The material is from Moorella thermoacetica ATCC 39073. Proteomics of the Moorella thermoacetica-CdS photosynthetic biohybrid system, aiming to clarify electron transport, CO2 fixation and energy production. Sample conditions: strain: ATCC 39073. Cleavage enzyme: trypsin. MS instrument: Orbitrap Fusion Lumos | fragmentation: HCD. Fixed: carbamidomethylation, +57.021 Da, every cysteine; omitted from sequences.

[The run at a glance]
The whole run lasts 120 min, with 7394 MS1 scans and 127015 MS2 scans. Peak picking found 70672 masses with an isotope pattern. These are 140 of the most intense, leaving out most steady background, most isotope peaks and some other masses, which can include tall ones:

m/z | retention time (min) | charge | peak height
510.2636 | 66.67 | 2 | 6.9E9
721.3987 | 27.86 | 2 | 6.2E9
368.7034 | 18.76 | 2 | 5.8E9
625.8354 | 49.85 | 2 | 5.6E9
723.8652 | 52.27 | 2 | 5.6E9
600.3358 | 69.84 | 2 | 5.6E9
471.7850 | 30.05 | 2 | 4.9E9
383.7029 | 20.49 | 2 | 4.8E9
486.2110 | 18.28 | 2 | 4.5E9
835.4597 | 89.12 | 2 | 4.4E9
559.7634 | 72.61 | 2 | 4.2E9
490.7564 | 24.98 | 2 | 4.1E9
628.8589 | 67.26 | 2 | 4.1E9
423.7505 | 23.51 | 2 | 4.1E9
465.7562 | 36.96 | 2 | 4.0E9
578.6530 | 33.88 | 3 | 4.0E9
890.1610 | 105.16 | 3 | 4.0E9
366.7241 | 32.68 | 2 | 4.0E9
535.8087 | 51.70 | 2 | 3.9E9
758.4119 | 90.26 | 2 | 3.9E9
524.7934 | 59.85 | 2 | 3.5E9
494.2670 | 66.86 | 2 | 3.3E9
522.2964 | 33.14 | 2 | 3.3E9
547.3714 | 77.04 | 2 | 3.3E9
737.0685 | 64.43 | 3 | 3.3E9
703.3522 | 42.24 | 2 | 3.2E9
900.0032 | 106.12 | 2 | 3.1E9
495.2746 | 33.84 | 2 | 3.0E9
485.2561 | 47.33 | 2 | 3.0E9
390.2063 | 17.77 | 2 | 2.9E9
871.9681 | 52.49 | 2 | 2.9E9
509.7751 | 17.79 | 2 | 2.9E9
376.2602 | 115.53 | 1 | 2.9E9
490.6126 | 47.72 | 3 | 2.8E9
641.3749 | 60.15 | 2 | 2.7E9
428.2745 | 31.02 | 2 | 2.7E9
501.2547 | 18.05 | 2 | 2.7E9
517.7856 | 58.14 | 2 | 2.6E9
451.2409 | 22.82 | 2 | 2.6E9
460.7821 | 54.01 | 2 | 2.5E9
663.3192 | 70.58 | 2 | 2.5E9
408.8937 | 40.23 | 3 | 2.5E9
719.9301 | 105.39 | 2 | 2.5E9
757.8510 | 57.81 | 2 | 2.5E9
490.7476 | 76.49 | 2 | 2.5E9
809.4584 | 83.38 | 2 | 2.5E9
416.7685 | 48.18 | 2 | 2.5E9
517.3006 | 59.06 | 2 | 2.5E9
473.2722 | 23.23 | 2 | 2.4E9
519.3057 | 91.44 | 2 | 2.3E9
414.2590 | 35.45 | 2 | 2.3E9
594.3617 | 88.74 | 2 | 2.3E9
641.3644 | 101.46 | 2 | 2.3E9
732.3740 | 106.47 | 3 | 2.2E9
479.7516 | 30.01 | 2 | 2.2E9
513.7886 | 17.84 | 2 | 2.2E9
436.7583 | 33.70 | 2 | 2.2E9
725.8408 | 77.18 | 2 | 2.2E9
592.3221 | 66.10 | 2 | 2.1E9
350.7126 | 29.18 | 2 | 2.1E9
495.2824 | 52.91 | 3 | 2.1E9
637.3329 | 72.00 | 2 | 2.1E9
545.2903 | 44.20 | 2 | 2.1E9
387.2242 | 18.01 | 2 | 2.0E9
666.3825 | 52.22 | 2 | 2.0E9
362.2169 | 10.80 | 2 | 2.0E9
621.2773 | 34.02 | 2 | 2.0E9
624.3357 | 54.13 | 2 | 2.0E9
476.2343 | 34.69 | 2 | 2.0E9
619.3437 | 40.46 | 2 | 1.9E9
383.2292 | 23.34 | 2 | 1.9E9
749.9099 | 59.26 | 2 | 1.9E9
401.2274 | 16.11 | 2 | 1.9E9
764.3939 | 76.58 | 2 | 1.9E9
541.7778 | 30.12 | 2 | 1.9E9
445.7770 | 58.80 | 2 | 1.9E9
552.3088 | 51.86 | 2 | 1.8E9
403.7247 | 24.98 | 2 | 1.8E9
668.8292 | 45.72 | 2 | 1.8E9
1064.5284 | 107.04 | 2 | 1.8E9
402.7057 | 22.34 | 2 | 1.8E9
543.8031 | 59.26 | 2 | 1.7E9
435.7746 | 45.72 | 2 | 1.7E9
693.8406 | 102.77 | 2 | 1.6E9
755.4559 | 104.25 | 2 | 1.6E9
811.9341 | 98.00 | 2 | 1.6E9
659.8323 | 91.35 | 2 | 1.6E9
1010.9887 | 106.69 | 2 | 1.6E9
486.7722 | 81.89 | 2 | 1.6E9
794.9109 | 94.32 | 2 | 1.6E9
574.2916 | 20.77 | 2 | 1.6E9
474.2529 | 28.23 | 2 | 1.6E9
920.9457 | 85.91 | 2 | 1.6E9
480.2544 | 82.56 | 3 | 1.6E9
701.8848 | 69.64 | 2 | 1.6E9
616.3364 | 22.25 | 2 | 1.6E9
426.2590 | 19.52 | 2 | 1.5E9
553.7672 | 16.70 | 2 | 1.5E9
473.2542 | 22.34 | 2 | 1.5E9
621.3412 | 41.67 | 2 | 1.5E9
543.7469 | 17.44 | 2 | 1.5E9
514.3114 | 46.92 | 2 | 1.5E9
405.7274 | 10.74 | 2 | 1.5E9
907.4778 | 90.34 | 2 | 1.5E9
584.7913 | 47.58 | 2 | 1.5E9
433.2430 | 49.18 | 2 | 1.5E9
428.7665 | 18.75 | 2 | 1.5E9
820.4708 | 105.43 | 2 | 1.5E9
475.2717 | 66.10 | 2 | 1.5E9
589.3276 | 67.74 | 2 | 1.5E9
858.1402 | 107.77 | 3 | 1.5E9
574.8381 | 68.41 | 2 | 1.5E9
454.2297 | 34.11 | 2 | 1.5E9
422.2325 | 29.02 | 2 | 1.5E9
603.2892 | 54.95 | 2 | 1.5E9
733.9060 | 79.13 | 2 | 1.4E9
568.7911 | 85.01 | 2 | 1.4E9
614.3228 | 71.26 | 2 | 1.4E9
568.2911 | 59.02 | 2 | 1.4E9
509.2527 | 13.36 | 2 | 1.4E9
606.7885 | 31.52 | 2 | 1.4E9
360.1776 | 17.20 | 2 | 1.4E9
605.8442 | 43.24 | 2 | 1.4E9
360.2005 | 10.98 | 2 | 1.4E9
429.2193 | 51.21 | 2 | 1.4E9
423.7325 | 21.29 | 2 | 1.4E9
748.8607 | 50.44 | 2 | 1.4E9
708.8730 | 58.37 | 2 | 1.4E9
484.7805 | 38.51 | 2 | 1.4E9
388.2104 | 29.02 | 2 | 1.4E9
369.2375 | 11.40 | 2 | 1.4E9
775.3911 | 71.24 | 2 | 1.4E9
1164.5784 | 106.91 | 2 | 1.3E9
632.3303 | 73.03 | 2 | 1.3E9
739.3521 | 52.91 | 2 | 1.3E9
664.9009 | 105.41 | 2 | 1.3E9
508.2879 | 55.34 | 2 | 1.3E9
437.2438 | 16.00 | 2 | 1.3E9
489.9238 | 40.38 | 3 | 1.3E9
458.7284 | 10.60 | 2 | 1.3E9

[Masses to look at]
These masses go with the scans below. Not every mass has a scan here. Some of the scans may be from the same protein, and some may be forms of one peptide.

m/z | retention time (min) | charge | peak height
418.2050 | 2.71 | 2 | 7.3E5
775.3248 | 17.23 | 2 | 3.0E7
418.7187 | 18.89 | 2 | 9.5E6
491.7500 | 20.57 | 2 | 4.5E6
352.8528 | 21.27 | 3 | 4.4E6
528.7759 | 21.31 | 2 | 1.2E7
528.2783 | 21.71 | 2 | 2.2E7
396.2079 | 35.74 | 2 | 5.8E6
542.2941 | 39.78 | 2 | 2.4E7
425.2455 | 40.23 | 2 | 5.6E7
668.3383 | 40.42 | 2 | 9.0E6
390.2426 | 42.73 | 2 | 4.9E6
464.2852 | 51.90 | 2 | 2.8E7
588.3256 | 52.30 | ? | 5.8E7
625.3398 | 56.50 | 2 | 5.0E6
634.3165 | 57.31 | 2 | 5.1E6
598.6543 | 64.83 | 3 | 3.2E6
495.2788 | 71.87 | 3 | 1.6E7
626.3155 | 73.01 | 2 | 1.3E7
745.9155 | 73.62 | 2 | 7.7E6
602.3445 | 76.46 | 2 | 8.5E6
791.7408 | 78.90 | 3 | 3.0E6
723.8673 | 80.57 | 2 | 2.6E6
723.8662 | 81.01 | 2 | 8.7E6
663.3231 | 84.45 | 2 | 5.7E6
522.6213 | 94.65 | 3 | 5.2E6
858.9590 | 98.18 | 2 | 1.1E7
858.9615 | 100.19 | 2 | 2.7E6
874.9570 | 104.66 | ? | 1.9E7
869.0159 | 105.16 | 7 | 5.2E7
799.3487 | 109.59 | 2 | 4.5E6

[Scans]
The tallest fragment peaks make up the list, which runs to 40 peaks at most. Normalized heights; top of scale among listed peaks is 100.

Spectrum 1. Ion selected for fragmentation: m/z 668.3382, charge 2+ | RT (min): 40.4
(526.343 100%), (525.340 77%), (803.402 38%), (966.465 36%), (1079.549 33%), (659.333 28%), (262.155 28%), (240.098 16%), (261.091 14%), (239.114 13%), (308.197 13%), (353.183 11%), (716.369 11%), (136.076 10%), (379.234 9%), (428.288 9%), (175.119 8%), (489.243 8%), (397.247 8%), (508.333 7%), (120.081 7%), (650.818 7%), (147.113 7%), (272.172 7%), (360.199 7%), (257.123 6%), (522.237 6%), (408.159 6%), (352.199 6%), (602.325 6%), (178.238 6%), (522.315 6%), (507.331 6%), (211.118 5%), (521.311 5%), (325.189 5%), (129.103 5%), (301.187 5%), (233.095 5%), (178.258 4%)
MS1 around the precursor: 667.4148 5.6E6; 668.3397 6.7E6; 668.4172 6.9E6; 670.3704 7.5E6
Identified fragments: y1 at 175.12, y3 at 360.20, y4 at 489.24, y5 at 602.33, y6 at 716.37, y7 at 803.40, y8 at 966.47, y9 at 1079.55, b2 at 257.12, b2-H2O at 239.11, b2-NH3 at 240.10, b3-H2O at 352.20, b3-NH3 at 353.18, p-H2O²⁺ at 659.33, imm Y at 136.08
Possible sequences:
  QQLYSNLENAR	99%

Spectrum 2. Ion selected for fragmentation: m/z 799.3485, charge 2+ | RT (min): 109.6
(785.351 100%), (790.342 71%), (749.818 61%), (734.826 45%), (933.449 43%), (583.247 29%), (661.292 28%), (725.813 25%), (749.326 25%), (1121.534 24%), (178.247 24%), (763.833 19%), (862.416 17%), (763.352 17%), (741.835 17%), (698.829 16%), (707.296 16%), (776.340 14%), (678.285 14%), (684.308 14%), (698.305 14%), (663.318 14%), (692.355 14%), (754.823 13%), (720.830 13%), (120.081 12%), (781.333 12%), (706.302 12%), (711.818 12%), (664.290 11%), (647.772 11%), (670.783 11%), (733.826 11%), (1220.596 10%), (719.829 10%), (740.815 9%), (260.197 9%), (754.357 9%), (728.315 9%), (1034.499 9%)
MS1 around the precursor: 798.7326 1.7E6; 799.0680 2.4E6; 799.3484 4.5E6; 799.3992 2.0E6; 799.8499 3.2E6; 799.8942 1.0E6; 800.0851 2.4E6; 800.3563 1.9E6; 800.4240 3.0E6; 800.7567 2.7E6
Identified fragments: none
Possible sequences: no confident match
A peptide near this m/z would explain some peaks: FYHETAIAIQVSDNLSSEELK (3+, m/z 798.73): y2 at 260.20, b5 at 678.29, b6 at 749.33, b8 at 933.45, y9 at 1034.50, y10 at 1121.53, y11 at 1220.60

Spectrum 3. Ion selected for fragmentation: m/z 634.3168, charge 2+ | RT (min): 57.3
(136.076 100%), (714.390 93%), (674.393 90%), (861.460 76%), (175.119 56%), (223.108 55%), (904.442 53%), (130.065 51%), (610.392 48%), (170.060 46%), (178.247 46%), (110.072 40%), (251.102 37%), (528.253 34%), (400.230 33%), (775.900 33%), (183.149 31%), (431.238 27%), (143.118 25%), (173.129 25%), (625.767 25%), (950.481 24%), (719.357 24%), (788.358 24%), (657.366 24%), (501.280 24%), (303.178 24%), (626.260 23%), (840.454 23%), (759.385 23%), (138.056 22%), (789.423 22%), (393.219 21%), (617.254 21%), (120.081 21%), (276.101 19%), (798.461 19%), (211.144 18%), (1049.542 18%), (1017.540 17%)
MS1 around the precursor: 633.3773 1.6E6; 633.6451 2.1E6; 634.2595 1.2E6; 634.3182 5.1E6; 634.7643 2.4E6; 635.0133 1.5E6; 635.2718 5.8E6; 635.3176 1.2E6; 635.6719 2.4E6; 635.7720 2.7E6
Identified fragments: y1 at 175.12, y8 at 950.48, y9 at 1049.54, imm Y at 136.08
Possible sequences:
  AM(ox)VAMEYLAPR	85%

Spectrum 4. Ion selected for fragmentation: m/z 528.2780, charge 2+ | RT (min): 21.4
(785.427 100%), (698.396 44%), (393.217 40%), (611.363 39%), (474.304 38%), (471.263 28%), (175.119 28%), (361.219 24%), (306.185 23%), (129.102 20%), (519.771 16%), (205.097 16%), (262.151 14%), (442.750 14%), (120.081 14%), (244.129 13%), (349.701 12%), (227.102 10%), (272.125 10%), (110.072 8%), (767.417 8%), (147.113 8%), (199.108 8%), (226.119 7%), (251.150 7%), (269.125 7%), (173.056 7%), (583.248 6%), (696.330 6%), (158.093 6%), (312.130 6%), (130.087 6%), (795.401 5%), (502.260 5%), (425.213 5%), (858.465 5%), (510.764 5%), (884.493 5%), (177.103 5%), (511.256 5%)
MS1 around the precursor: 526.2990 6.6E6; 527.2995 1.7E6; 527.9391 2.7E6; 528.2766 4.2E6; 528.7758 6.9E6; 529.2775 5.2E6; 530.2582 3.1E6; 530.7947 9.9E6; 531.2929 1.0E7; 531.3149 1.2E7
Identified fragments: y1 at 175.12, y2 at 262.15, y3 at 361.22, y4 at 474.30, y5 at 611.36, y5²⁺ at 306.19, y6 at 698.40, y6²⁺ at 349.70, y7 at 785.43, y7²⁺ at 393.22, y8 at 884.49, y8²⁺ at 442.75, y9²⁺ at 471.26, y1-NH3 at 158.09, y7-H2O at 767.42, p-NH3²⁺ at 519.77, int(GVS-H2O) at 226.12, int(GVS) at 244.13, int(HL) at 251.15, int(SSH) at 312.13, int(SSHL) at 425.21, imm H at 110.07
Possible sequences:
  NGVSSHLVSR	90%

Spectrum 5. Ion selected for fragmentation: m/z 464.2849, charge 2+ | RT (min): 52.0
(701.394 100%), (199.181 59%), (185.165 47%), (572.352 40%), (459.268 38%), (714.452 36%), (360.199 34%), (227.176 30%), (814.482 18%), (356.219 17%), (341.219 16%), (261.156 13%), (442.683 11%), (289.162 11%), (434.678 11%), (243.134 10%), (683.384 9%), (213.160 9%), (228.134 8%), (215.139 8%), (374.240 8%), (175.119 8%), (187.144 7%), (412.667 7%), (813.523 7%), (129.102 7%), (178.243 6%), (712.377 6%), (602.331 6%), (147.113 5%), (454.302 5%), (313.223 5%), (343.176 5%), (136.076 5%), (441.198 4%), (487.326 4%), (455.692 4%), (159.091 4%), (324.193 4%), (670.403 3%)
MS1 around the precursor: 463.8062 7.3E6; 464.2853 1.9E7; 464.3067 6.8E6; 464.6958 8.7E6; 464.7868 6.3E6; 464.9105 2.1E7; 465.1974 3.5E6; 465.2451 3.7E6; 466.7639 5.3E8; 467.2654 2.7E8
Identified fragments: y1 at 175.12, y3 at 289.16, y4 at 360.20, y5 at 459.27, y6 at 572.35, y7 at 701.39, y8 at 814.48, b2 at 227.18, b3 at 356.22, y4-NH3 at 343.18, y7-H2O at 683.38, a2 at 199.18, int(LE-CO) at 215.14, int(VAG) at 228.13, int(LE) at 243.13, int(LVAG) at 341.22
Possible sequences:
  LLELVAGGR	99%
Probable second peptide in the scan: LVGGLLINK (2+, m/z 463.81): y1 at 147.11, b2 at 213.16, y2 at 261.16, y3 at 374.24, y4 at 487.33, y7 at 714.45, y8 at 813.52

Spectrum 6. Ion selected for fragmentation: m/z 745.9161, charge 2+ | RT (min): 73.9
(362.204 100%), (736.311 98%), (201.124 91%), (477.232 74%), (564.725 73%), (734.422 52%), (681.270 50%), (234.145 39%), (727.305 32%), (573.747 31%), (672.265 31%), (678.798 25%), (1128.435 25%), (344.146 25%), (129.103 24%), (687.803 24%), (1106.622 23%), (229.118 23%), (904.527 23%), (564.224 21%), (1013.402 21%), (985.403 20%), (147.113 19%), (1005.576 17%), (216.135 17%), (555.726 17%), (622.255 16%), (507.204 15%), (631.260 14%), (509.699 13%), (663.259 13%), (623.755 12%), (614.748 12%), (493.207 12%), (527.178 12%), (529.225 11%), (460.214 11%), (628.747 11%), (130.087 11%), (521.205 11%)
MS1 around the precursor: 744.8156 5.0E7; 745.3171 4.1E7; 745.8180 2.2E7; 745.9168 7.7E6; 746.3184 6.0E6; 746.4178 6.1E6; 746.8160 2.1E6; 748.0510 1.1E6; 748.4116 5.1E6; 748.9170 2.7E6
Identified fragments: y6 at 734.42, y8 at 904.53, y9 at 1005.58, y10 at 1106.62
Possible sequences:
  AALETTGIPYVTVR	90%

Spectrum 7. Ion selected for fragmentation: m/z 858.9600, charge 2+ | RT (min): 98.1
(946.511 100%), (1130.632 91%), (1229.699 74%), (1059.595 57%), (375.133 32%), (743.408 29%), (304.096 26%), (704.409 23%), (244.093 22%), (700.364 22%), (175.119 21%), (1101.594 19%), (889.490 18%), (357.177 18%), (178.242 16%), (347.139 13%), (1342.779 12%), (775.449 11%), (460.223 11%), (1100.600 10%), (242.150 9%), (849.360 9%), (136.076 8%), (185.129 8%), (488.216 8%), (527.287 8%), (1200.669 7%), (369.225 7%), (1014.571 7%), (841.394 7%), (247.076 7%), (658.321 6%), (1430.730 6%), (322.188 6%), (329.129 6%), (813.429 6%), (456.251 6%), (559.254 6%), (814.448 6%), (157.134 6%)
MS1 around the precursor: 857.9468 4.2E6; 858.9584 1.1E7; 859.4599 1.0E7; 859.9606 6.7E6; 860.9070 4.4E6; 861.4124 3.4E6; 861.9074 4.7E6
Identified fragments: y1 at 175.12, y2 at 322.19, y6 at 704.41, y7 at 775.45, y8 at 889.49, y9 at 946.51, y10 at 1059.60, y11 at 1130.63, y12 at 1229.70, y13 at 1342.78, b2 at 247.08, b3 at 304.10, b4 at 375.13, b5 at 488.22, b7 at 658.32, a4 at 347.14, a5 at 460.22, int(AI-CO) at 157.13, int(AI) at 185.13, int(GAI) at 242.15, int(DGA) at 244.09, int(DGAI) at 357.18
Possible sequences:
  MDGAIVAIGNAPTALFR	99%

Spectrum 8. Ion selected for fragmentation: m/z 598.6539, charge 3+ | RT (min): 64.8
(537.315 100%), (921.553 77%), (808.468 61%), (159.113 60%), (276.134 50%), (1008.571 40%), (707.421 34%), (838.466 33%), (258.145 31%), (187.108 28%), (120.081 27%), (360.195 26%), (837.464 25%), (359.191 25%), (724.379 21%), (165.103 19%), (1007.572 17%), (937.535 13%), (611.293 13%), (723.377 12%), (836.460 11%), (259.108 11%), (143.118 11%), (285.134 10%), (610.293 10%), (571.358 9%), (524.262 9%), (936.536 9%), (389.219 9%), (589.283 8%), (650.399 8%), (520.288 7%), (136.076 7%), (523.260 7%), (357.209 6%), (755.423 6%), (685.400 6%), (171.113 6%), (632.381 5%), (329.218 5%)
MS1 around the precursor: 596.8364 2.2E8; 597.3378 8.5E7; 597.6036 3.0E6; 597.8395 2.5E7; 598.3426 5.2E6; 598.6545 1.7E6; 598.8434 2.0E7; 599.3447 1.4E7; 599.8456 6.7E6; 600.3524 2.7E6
Identified fragments: y5 at 571.36, y6 at 685.40, y14²⁺ at 755.42, b2 at 285.13, imm F at 120.08
Possible sequences:
  FHLTIAGMTHNPIVSR	60%
Probable second peptide in the scan: FQLTGIPPAPR (2+, m/z 598.84): b2 at 276.13, b3 at 389.22, y5 at 537.32, y6 at 650.40, y7 at 707.42, y8 at 808.47, y9 at 921.55

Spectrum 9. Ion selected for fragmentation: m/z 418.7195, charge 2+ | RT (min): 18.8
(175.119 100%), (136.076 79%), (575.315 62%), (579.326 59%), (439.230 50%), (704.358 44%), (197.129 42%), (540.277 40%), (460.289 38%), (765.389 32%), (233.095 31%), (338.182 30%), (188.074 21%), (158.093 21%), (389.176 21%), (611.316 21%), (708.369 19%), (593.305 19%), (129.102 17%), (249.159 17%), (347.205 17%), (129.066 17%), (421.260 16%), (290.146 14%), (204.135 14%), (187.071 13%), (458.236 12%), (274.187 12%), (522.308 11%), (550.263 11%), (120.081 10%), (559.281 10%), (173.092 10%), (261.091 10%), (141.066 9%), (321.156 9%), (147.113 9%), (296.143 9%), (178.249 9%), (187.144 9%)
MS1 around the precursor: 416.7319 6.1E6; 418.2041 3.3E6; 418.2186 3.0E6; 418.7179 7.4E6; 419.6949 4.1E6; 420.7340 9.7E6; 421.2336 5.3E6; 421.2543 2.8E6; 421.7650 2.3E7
Identified fragments: y1 at 175.12, y2 at 274.19, y3 at 421.26, y4 at 522.31, y5 at 579.33, y6 at 708.37, y7 at 765.39, b2 at 129.07, y1-NH3 at 158.09, imm F at 120.08
Possible sequences:
  AGEGTFVR	90%
Probable second peptide in the scan: MEDITAR (2+, m/z 418.20): b2 at 261.09, y3 at 347.21, y4 at 460.29, y5 at 575.32, y6 at 704.36

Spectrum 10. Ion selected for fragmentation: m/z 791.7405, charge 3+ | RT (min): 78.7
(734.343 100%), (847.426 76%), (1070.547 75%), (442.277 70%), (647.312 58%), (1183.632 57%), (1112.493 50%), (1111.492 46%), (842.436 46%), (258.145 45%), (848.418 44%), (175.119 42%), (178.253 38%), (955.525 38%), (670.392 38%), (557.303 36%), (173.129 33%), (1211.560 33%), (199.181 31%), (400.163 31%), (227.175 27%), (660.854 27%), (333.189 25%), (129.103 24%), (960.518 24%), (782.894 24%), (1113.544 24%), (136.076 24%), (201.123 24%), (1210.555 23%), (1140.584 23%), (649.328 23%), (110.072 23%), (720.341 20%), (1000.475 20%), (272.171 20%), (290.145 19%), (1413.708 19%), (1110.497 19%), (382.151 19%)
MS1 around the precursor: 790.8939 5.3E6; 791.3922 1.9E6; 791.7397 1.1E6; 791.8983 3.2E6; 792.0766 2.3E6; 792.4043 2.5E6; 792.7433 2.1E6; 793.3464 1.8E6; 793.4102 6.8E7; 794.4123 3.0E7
Identified fragments: y1 at 175.12, y3 at 333.19, y7 at 647.31, y8 at 734.34, y9 at 847.43, y10 at 960.52, b2 at 227.18, b8 at 1000.48, b12 at 1413.71, a2 at 199.18, int(ISG) at 258.15, imm H at 110.07, imm Y at 136.08
Possible sequences:
  LLYEQHSEITQAIISGAADSAR	90%

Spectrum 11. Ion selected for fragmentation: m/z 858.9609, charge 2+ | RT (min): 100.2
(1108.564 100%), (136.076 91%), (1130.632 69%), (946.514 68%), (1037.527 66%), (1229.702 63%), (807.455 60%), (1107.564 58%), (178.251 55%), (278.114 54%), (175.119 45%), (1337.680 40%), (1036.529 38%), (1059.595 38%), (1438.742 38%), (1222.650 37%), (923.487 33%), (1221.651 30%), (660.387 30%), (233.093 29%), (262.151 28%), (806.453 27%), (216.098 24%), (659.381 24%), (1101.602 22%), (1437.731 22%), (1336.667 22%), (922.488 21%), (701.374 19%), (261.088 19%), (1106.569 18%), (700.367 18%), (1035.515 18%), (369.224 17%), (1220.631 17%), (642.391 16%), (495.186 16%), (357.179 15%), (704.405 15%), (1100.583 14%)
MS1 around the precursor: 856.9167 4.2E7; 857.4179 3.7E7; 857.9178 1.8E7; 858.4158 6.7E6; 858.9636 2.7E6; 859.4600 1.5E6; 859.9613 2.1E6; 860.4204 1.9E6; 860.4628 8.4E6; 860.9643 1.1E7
The same precursor as scan 7, but 2 min later. Recurring here: scan 7's y1, y6, y9, y10, y11 and y12.
Identified fragments: y1 at 175.12, y6 at 704.41, y9 at 946.51, y10 at 1059.60, y11 at 1130.63, y12 at 1229.70, int(DGAI) at 357.18
Possible sequences:
  MDGAIVAIGNAPTALFR	90%

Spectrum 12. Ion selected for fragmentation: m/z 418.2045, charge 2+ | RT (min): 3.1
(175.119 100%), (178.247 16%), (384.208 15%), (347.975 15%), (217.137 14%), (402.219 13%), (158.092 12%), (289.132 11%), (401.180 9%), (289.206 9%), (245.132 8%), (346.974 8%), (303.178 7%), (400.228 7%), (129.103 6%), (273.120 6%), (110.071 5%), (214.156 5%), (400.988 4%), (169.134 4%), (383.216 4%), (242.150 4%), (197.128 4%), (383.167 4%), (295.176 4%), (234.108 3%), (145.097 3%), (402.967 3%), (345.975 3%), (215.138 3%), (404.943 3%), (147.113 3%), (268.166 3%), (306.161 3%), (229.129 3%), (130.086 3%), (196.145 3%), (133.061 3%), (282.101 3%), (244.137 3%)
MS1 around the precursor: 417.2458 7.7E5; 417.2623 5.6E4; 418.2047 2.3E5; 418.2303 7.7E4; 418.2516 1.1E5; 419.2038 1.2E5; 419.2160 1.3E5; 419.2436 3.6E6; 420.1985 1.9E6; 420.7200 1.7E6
Identified fragments: none
Possible sequences: not identified

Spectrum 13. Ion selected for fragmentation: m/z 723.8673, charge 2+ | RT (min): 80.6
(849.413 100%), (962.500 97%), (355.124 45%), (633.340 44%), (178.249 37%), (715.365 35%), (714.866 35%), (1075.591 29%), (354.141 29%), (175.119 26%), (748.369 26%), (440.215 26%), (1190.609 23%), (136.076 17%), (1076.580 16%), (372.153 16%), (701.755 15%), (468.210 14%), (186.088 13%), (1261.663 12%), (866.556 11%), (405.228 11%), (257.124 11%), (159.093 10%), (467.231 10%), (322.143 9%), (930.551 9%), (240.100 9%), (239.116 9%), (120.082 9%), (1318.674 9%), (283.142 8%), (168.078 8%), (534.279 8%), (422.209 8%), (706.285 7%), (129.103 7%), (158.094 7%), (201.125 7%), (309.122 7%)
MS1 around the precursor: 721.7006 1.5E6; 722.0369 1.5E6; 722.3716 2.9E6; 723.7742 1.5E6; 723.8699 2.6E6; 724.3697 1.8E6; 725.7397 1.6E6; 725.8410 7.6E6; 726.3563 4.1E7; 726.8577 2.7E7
Identified fragments: y1 at 175.12, y3 at 405.23, y4 at 534.28, y5 at 633.34, y6 at 748.37, y7 at 849.41, y8 at 962.50, y9 at 1075.59, y10 at 1190.61, y11 at 1261.66, y12 at 1318.67, b2 at 186.09, b3 at 257.12, b4 at 372.15, b2-H2O at 168.08, b3-H2O at 239.12, b3-NH3 at 240.10, b4-H2O at 354.14, b4-NH3 at 355.12, b5-H2O at 467.23, b5-NH3 at 468.21, a2 at 158.09, p-H2O²⁺ at 714.87, p-NH3²⁺ at 715.37
Possible sequences:
  QGADIITDVEMVR	99%

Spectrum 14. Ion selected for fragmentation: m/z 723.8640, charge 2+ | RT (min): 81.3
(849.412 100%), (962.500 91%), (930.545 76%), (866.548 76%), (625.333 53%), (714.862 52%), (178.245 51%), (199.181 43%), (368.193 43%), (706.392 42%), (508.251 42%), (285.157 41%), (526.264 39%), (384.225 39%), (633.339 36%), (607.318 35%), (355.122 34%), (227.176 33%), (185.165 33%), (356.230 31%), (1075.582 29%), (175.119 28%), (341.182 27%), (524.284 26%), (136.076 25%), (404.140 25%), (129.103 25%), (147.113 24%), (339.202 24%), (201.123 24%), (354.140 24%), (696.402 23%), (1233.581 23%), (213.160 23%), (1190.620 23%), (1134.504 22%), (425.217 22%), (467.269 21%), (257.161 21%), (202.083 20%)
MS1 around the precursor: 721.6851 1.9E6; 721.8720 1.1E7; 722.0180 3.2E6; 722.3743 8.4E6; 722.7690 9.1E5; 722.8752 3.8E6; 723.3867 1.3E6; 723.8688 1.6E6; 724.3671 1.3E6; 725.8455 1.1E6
Same precursor as scan 13. Shared peaks include that scan's y1, y5, y7, y8, y9 and y10.
Identified fragments: y1 at 175.12, y5 at 633.34, y7 at 849.41, y7²⁺ at 425.22, y8 at 962.50, y9 at 1075.58, y10 at 1190.62, y2-NH3 at 257.16, b4-H2O at 354.14, b4-NH3 at 355.12, p-H2O²⁺ at 714.86
Possible sequences:
  QGADIITDVEMVR	99%

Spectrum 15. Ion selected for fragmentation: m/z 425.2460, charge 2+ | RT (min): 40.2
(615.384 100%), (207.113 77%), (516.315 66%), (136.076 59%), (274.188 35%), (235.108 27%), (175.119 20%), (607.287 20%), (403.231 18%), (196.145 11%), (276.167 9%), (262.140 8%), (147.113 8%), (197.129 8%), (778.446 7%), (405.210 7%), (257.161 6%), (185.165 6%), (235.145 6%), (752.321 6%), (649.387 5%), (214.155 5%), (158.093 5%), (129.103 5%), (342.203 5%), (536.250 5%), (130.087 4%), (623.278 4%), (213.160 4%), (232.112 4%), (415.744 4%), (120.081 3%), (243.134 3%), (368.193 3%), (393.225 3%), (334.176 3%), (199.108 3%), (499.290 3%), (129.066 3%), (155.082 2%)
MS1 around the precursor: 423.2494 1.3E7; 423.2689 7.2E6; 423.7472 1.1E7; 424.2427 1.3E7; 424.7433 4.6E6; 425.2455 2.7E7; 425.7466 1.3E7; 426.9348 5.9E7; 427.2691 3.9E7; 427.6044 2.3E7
Identified fragments: y1 at 175.12, y2 at 274.19, y3 at 403.23, y4 at 516.32, y5 at 615.38, y6 at 778.45, b2 at 235.11, b3 at 334.18, y1-NH3 at 158.09, y2-NH3 at 257.16, y4-NH3 at 499.29, a2 at 207.11, int(VL-CO) at 185.17, int(VL) at 213.16, int(LE) at 243.13, int(VLE) at 342.20, imm Y at 136.08
Possible sequences:
  AYVLEVR	99%

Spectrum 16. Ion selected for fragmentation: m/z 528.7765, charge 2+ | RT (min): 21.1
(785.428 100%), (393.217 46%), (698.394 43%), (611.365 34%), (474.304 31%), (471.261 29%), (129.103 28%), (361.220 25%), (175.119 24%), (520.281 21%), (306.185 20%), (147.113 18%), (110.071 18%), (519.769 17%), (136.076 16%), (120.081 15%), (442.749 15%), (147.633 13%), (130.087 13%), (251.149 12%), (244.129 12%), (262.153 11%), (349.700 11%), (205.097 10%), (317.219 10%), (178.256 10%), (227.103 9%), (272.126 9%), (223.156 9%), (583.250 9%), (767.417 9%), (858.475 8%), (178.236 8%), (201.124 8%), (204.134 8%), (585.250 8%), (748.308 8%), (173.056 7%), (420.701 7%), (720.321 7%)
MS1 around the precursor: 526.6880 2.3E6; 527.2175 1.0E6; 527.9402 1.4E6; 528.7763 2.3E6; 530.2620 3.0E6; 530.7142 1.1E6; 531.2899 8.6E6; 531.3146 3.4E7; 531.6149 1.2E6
Relative to scan 4, this peptide measures about 1.00 Da heavier. The peaks in common include that scan's y5, y5²⁺, y6, y6²⁺, y7, y7²⁺, y8²⁺ and y9²⁺.
Identified fragments: y1 at 175.12, y2 at 262.15, y3 at 361.22, y4 at 474.30, y5 at 611.37, y5²⁺ at 306.19, y6 at 698.39, y6²⁺ at 349.70, y7 at 785.43, y7²⁺ at 393.22, y8²⁺ at 442.75, y9²⁺ at 471.26, b2 at 173.06, b3 at 272.13, b6 at 583.25, y7-H2O at 767.42, a3 at 244.13, p-H2O²⁺ at 519.77, int(HL-CO) at 223.16, int(HL) at 251.15, imm H at 110.07
Possible sequences:
  N(deam)GVSSHLVSR	99%

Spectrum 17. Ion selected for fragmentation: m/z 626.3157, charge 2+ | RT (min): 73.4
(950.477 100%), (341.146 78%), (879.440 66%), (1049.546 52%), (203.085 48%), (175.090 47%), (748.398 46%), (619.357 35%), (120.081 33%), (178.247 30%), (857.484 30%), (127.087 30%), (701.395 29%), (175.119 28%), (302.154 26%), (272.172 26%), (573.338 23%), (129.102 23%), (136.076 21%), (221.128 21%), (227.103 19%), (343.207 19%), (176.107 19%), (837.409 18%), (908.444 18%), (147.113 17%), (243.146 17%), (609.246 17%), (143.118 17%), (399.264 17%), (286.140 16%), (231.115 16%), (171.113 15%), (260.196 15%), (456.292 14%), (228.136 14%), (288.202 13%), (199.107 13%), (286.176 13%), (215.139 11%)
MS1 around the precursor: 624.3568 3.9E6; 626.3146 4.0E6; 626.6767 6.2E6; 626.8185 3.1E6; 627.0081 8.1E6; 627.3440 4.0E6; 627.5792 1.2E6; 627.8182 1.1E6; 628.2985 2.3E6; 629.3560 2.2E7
Against scan 3, the neutral mass is about 16.00 Da lighter. The peaks in common include that scan's y1, y8 and y9.
Identified fragments: y1 at 175.12, y2 at 272.17, y3 at 343.21, y4 at 456.29, y5 at 619.36, y6 at 748.40, y7 at 879.44, y8 at 950.48, y9 at 1049.55, b2 at 203.09, b3 at 302.15, a2 at 175.09, int(VA-CO) at 143.12, int(VA) at 171.11, int(MV) at 231.12, imm Y at 136.08
Possible sequences:
  AMVAMEYLAPR	99%
Probable second peptide in the scan: EHIQSLEALGVQGVEIR (3+, m/z 626.67): y2 at 288.20, y5 at 573.34, y6 at 701.40, b7 at 837.41, y8 at 857.48, b8 at 908.44

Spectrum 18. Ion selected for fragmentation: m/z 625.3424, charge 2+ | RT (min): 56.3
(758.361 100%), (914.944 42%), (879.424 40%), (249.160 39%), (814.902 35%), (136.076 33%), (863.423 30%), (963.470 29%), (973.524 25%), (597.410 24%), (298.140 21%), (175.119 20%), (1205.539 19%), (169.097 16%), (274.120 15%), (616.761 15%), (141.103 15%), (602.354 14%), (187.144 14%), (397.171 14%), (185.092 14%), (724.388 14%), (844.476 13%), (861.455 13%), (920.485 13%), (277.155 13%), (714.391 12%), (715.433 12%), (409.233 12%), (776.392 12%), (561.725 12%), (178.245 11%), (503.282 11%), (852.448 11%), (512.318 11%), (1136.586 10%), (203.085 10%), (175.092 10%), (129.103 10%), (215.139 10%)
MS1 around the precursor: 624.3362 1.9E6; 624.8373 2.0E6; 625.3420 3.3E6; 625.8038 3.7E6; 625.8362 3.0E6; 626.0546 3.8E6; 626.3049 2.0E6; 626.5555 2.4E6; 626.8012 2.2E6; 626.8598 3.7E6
Identified fragments: y4 at 503.28, y5 at 602.35, y6 at 715.43, y7 at 844.48, y8 at 973.52, y9 at 1136.59, b2 at 277.16, y1-H2O at 129.10, a2 at 249.16, imm Y at 136.08
Possible sequences:
  IYEEIVEQVK	90%

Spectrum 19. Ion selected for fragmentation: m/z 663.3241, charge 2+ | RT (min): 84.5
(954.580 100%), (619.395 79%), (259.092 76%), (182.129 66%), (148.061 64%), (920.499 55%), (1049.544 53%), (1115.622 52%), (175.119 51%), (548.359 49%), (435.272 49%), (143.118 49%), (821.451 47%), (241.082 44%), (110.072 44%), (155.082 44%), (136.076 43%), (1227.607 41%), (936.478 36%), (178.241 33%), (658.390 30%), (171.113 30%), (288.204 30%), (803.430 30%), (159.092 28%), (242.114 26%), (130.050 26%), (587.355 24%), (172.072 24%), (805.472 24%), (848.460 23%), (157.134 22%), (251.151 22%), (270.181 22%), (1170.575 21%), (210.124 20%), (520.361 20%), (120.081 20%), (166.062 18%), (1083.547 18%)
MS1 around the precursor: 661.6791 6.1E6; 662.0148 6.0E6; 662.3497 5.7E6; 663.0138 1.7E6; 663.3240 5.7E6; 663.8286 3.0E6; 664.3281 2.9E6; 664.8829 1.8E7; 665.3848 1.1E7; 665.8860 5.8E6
Identified fragments: y1 at 148.06, b4 at 435.27, b5 at 548.36, b6 at 619.40, b7 at 805.47, b8 at 920.50, b9 at 1049.54, y1-H2O at 130.05, y2-H2O at 259.09, a2 at 157.13, a5 at 520.36, imm H at 110.07, imm W at 159.09
Possible sequences:
  ALLHLAWDEEE	99%

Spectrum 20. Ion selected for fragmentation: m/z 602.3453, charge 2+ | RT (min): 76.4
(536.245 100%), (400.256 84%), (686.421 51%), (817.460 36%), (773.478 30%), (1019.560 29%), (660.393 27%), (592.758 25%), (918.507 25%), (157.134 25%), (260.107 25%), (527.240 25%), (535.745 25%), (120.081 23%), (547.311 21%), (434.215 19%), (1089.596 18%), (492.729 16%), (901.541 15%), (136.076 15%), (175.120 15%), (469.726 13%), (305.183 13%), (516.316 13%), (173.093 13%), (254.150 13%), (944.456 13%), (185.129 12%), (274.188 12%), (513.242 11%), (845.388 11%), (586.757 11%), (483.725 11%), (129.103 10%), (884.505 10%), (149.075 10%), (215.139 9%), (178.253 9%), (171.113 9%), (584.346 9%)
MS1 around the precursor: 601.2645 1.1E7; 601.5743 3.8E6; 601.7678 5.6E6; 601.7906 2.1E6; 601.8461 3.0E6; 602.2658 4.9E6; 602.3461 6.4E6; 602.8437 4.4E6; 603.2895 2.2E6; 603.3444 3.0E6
Identified fragments: y1 at 175.12, y2 at 274.19, y4 at 516.32, y6 at 686.42, y7 at 817.46, y8 at 918.51, y9 at 1019.56, b2 at 185.13, a2 at 157.13
Possible sequences:
  ALTTMGILEVR	99%
Probable second peptide in the scan: LGMQLILEGTK (2+, m/z 601.85): b2 at 171.11, y3 at 305.18, y5 at 547.31, y6 at 660.39, y7 at 773.48, y8 at 901.54, y10 at 1089.60

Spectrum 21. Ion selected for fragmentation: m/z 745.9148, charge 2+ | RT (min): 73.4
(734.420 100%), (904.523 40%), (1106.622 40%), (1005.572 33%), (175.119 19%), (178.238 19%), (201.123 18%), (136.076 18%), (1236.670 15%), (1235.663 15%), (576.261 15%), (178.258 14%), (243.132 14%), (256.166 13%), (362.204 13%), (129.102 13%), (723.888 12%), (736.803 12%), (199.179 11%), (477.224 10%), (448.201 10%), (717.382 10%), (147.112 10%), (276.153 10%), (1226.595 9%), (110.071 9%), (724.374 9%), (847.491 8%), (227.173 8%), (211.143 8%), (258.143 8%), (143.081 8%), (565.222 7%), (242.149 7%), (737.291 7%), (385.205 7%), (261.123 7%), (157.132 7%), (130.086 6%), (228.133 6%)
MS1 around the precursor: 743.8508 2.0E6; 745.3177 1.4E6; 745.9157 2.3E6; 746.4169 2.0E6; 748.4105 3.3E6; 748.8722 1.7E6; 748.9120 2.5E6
Same precursor as scan 6 and at about the same time. Recurring here: that scan's y6, y8, y9 and y10.
Identified fragments: y1 at 175.12, y6 at 734.42, y8 at 904.52, y9 at 1005.57, y10 at 1106.62, y11 at 1235.66, b2 at 143.08, b3 at 256.17, b4 at 385.21, int(VT) at 201.12, int(IP) at 211.14, int(LE) at 243.13, int(PY) at 261.12, imm Y at 136.08, y11 isotope at 1236.67
Possible sequences:
  AALETTGIPYVTVR	99%

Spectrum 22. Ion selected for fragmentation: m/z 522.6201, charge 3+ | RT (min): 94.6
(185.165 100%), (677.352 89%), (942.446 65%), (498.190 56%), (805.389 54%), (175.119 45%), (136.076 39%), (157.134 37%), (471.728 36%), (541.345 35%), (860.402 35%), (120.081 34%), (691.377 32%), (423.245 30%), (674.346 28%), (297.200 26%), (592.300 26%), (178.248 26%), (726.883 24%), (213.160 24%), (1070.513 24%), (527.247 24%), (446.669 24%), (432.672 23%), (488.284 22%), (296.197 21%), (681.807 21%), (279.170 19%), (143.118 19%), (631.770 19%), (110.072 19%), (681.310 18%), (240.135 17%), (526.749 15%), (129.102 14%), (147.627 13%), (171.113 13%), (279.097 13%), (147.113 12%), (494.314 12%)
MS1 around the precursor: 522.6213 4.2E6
Identified fragments: y1 at 175.12, y4 at 488.28, y6 at 674.35, y7 at 805.39, y8 at 942.45, y8²⁺ at 471.73, y9 at 1070.51, y10²⁺ at 592.30, y12²⁺ at 677.35, y13²⁺ at 726.88, b2 at 213.16, y9-H2O²⁺ at 526.75, y9-NH3²⁺ at 527.25, a2 at 185.17, int(GI-CO) at 143.12, int(GI) at 171.11, imm H at 110.07
Possible sequences:
  LVGILQHMADELAR	99%

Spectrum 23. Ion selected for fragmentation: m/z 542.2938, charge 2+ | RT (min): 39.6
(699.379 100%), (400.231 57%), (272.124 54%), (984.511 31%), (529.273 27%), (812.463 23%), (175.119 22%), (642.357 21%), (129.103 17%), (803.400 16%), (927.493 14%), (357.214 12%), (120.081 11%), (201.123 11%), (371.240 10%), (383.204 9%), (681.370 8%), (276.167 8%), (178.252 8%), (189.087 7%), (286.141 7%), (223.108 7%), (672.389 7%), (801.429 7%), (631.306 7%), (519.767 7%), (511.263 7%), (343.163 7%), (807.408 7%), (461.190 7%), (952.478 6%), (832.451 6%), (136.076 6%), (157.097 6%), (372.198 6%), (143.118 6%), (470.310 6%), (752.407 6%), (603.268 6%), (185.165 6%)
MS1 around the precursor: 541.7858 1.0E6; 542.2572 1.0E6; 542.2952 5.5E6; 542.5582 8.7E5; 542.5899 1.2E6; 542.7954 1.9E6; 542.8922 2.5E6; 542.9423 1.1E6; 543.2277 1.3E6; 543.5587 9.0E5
Identified fragments: y1 at 175.12, y4 at 400.23, y5 at 529.27, y6 at 642.36, y7 at 699.38, y8 at 812.46, y9 at 927.49, y10 at 984.51, b2 at 157.10, b3 at 272.12, y4-NH3 at 383.20, y5-H2O at 511.26, y7-H2O at 681.37, a2 at 129.10, int(GDL) at 286.14, int(GDLG) at 343.16
Possible sequences:
  VGDLGLEPGAR	99%

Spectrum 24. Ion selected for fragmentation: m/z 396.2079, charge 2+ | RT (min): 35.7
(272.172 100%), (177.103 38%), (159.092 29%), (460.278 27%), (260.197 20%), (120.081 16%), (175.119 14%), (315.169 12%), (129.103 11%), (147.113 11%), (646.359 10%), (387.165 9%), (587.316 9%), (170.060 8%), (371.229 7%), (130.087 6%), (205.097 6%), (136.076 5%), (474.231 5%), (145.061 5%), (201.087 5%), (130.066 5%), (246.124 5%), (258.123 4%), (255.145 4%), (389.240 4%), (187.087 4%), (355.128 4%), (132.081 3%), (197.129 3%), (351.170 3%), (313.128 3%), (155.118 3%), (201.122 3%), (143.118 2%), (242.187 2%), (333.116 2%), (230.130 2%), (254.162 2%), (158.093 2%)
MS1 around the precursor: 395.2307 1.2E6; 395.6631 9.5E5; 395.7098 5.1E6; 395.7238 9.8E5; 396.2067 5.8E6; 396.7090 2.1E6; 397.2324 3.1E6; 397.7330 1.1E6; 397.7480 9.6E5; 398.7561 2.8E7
Identified fragments: y1 at 175.12, y2 at 272.17, y4 at 474.23, y5 at 587.32, b2 at 205.10, y1-NH3 at 158.09, y2-H2O at 254.16, y2-NH3 at 255.15, b2-H2O at 187.09, a2 at 177.10, int(LS) at 201.12, imm F at 120.08
Possible sequences:
  GFLSDPR	70%
  GSWAELK via the M+1 peak	10%

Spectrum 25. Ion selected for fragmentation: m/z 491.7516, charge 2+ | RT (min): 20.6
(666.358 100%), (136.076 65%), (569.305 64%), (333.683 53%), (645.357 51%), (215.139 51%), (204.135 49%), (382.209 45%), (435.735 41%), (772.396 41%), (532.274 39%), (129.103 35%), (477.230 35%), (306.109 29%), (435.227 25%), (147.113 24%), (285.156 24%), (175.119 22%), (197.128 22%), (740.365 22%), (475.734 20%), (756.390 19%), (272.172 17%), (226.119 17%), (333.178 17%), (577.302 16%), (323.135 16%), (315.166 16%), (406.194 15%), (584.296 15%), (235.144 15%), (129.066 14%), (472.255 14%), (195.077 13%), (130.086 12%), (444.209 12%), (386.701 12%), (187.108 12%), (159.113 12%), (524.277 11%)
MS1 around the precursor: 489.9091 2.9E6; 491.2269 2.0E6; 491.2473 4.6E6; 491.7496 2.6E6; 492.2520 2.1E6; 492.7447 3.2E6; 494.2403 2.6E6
Identified fragments: none
Possible sequences: no reliable match

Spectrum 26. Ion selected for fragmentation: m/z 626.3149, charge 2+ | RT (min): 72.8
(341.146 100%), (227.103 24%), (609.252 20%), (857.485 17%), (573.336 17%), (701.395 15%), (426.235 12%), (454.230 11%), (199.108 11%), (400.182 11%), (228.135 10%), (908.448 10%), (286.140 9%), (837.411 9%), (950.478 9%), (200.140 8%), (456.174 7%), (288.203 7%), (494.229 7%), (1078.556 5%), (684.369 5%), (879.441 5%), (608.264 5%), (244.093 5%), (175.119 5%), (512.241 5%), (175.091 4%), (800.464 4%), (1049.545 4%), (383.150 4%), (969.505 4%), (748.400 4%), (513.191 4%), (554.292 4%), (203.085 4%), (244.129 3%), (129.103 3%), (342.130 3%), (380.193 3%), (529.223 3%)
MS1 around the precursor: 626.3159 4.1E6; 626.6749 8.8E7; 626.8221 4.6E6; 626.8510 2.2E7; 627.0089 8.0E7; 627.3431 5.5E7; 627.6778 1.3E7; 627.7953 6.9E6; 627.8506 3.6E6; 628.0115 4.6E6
The same precursor as scan 17. The peaks in common include scan 17's b2, y1, y6, y7, y8 and y9.
Identified fragments: y1 at 175.12, y6 at 748.40, y7 at 879.44, y8 at 950.48, y9 at 1049.55, b2 at 203.09, a2 at 175.09
Possible sequences:
  AMVAMEYLAPR	90%
Probable second peptide in the scan: EHIQSLEALGVQGVEIR (3+, m/z 626.67): y2 at 288.20, b3 at 380.19, y5 at 573.34, y6 at 701.40, y7 at 800.46, b7 at 837.41, y8 at 857.49, b8 at 908.45, b10 at 1078.56

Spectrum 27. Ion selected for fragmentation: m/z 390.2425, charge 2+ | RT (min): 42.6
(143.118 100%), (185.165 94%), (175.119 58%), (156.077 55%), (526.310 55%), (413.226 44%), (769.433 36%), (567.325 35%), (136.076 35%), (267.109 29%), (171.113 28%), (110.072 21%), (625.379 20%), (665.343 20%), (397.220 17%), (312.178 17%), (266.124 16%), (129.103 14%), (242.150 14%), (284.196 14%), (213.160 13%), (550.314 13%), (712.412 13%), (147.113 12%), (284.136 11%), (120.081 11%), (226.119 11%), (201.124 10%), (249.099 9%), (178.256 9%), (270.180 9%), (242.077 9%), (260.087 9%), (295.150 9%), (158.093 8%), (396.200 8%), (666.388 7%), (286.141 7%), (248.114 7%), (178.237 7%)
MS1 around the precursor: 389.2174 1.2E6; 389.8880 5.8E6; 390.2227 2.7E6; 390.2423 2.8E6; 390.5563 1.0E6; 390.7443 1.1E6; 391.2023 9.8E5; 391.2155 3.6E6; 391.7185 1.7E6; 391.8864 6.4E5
Identified fragments: y1 at 156.08, y2 at 284.14, y3 at 397.22, y5 at 567.33, y6 at 666.39, b2 at 213.16, b3 at 270.18, y2-H2O at 266.12, y2-NH3 at 267.11, a2 at 185.17, int(GIL) at 284.20, imm H at 110.07
Possible sequences:
  LVGILQH	99%

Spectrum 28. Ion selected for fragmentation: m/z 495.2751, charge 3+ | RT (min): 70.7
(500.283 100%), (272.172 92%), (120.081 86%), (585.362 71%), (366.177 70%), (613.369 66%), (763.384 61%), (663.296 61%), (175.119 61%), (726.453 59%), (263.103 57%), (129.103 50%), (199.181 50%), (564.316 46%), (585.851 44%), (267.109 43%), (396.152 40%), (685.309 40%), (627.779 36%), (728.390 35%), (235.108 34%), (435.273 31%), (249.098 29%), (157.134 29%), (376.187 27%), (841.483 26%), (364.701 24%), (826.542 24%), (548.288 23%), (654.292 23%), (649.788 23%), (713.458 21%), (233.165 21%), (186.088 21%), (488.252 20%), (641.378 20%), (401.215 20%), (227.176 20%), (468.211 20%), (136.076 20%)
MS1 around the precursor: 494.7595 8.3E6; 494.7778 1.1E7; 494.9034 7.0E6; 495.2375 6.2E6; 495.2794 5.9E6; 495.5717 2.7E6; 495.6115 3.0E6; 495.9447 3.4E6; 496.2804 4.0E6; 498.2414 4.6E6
Identified fragments: none
Possible sequences: no peptide assigned
A peptide near this m/z would explain some peaks: FDLLVEPR (2+, m/z 494.78): y1 at 175.12, b2 at 263.10, y2 at 272.17, b3 at 376.19, y3 at 401.22, y4 at 500.28, y5 at 613.37, y6 at 726.45, y7 at 841.48

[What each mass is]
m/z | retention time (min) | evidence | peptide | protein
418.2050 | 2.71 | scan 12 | unknown | -
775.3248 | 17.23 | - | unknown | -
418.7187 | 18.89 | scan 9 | AGEGTFVR | Transcriptional regulator, GntR family (Q2RG78)
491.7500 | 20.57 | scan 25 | unknown | -
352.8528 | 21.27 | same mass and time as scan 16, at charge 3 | N(deam)GVSSHLVSR | Precorrin-8X methylmutase (Q2RJH8)
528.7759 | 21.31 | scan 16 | N(deam)GVSSHLVSR | Precorrin-8X methylmutase (Q2RJH8)
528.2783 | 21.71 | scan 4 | NGVSSHLVSR | Precorrin-8X methylmutase (Q2RJH8)
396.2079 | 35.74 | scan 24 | GFLSDPR (uncertain) | Precorrin-8X methylmutase (Q2RJH8), if the peptide is right
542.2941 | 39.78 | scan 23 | VGDLGLEPGAR | Precorrin-8X methylmutase (Q2RJH8)
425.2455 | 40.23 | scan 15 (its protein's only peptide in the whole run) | AYVLEVR | nusA (rests on one peptide)
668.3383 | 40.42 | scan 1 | QQLYSNLENAR | Transcriptional regulator, GntR family (Q2RG78)
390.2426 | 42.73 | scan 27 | LVGILQH | Transcriptional regulator, GntR family (Q2RG78)
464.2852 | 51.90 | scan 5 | LLELVAGGR | Precorrin-8X methylmutase (Q2RJH8)
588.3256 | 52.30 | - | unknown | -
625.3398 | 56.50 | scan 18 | IYEEIVEQVK | Transcriptional regulator, GntR family (Q2RG78)
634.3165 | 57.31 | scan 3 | AM(ox)VAMEYLAPR | Precorrin-8X methylmutase (Q2RJH8)
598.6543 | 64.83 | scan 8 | FHLTIAGMTHNPIVSR (uncertain) | Transcriptional regulator, GntR family (Q2RG78), if the peptide is right
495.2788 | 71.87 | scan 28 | unknown | -
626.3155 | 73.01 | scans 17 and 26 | AMVAMEYLAPR | Precorrin-8X methylmutase (Q2RJH8)
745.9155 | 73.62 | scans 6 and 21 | AALETTGIPYVTVR | Precorrin-8X methylmutase (Q2RJH8)
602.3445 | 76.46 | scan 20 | ALTTMGILEVR | Transcriptional regulator, GntR family (Q2RG78)
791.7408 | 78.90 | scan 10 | LLYEQHSEITQAIISGAADSAR | Transcriptional regulator, GntR family (Q2RG78)
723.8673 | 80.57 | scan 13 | QGADIITDVEMVR | Precorrin-8X methylmutase (Q2RJH8)
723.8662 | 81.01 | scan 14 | QGADIITDVEMVR | Precorrin-8X methylmutase (Q2RJH8)
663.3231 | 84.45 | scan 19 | ALLHLAWDEEE | Precorrin-8X methylmutase (Q2RJH8)
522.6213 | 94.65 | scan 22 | LVGILQHMADELAR | Transcriptional regulator, GntR family (Q2RG78)
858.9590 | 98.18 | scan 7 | MDGAIVAIGNAPTALFR | Precorrin-8X methylmutase (Q2RJH8)
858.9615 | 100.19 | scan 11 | MDGAIVAIGNAPTALFR | Precorrin-8X methylmutase (Q2RJH8)
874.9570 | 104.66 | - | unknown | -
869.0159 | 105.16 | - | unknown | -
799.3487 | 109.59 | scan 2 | unknown | -

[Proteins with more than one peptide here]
- Scans 1, 9, 10, 18, 20, 22 and 27: 7 peptides of Transcriptional regulator, GntR family (Moth_2274, Q2RG78). These scans cover residues 11-20, 57-75, 127-140 and 184-216 of its 232 residues. Scan 8 may belong here too.
- Scans 3, 4, 5, 6, 7, 11, 13, 14, 16, 17, 19, 21, 23 and 26: 8 peptides of Precorrin-8X methylmutase (Moth_1097, Q2RJH8). These scans cover residues 22-32, 67-89, 115-151, 172-185 and 200-210 of its 210 residues. Scan 24 may belong here too.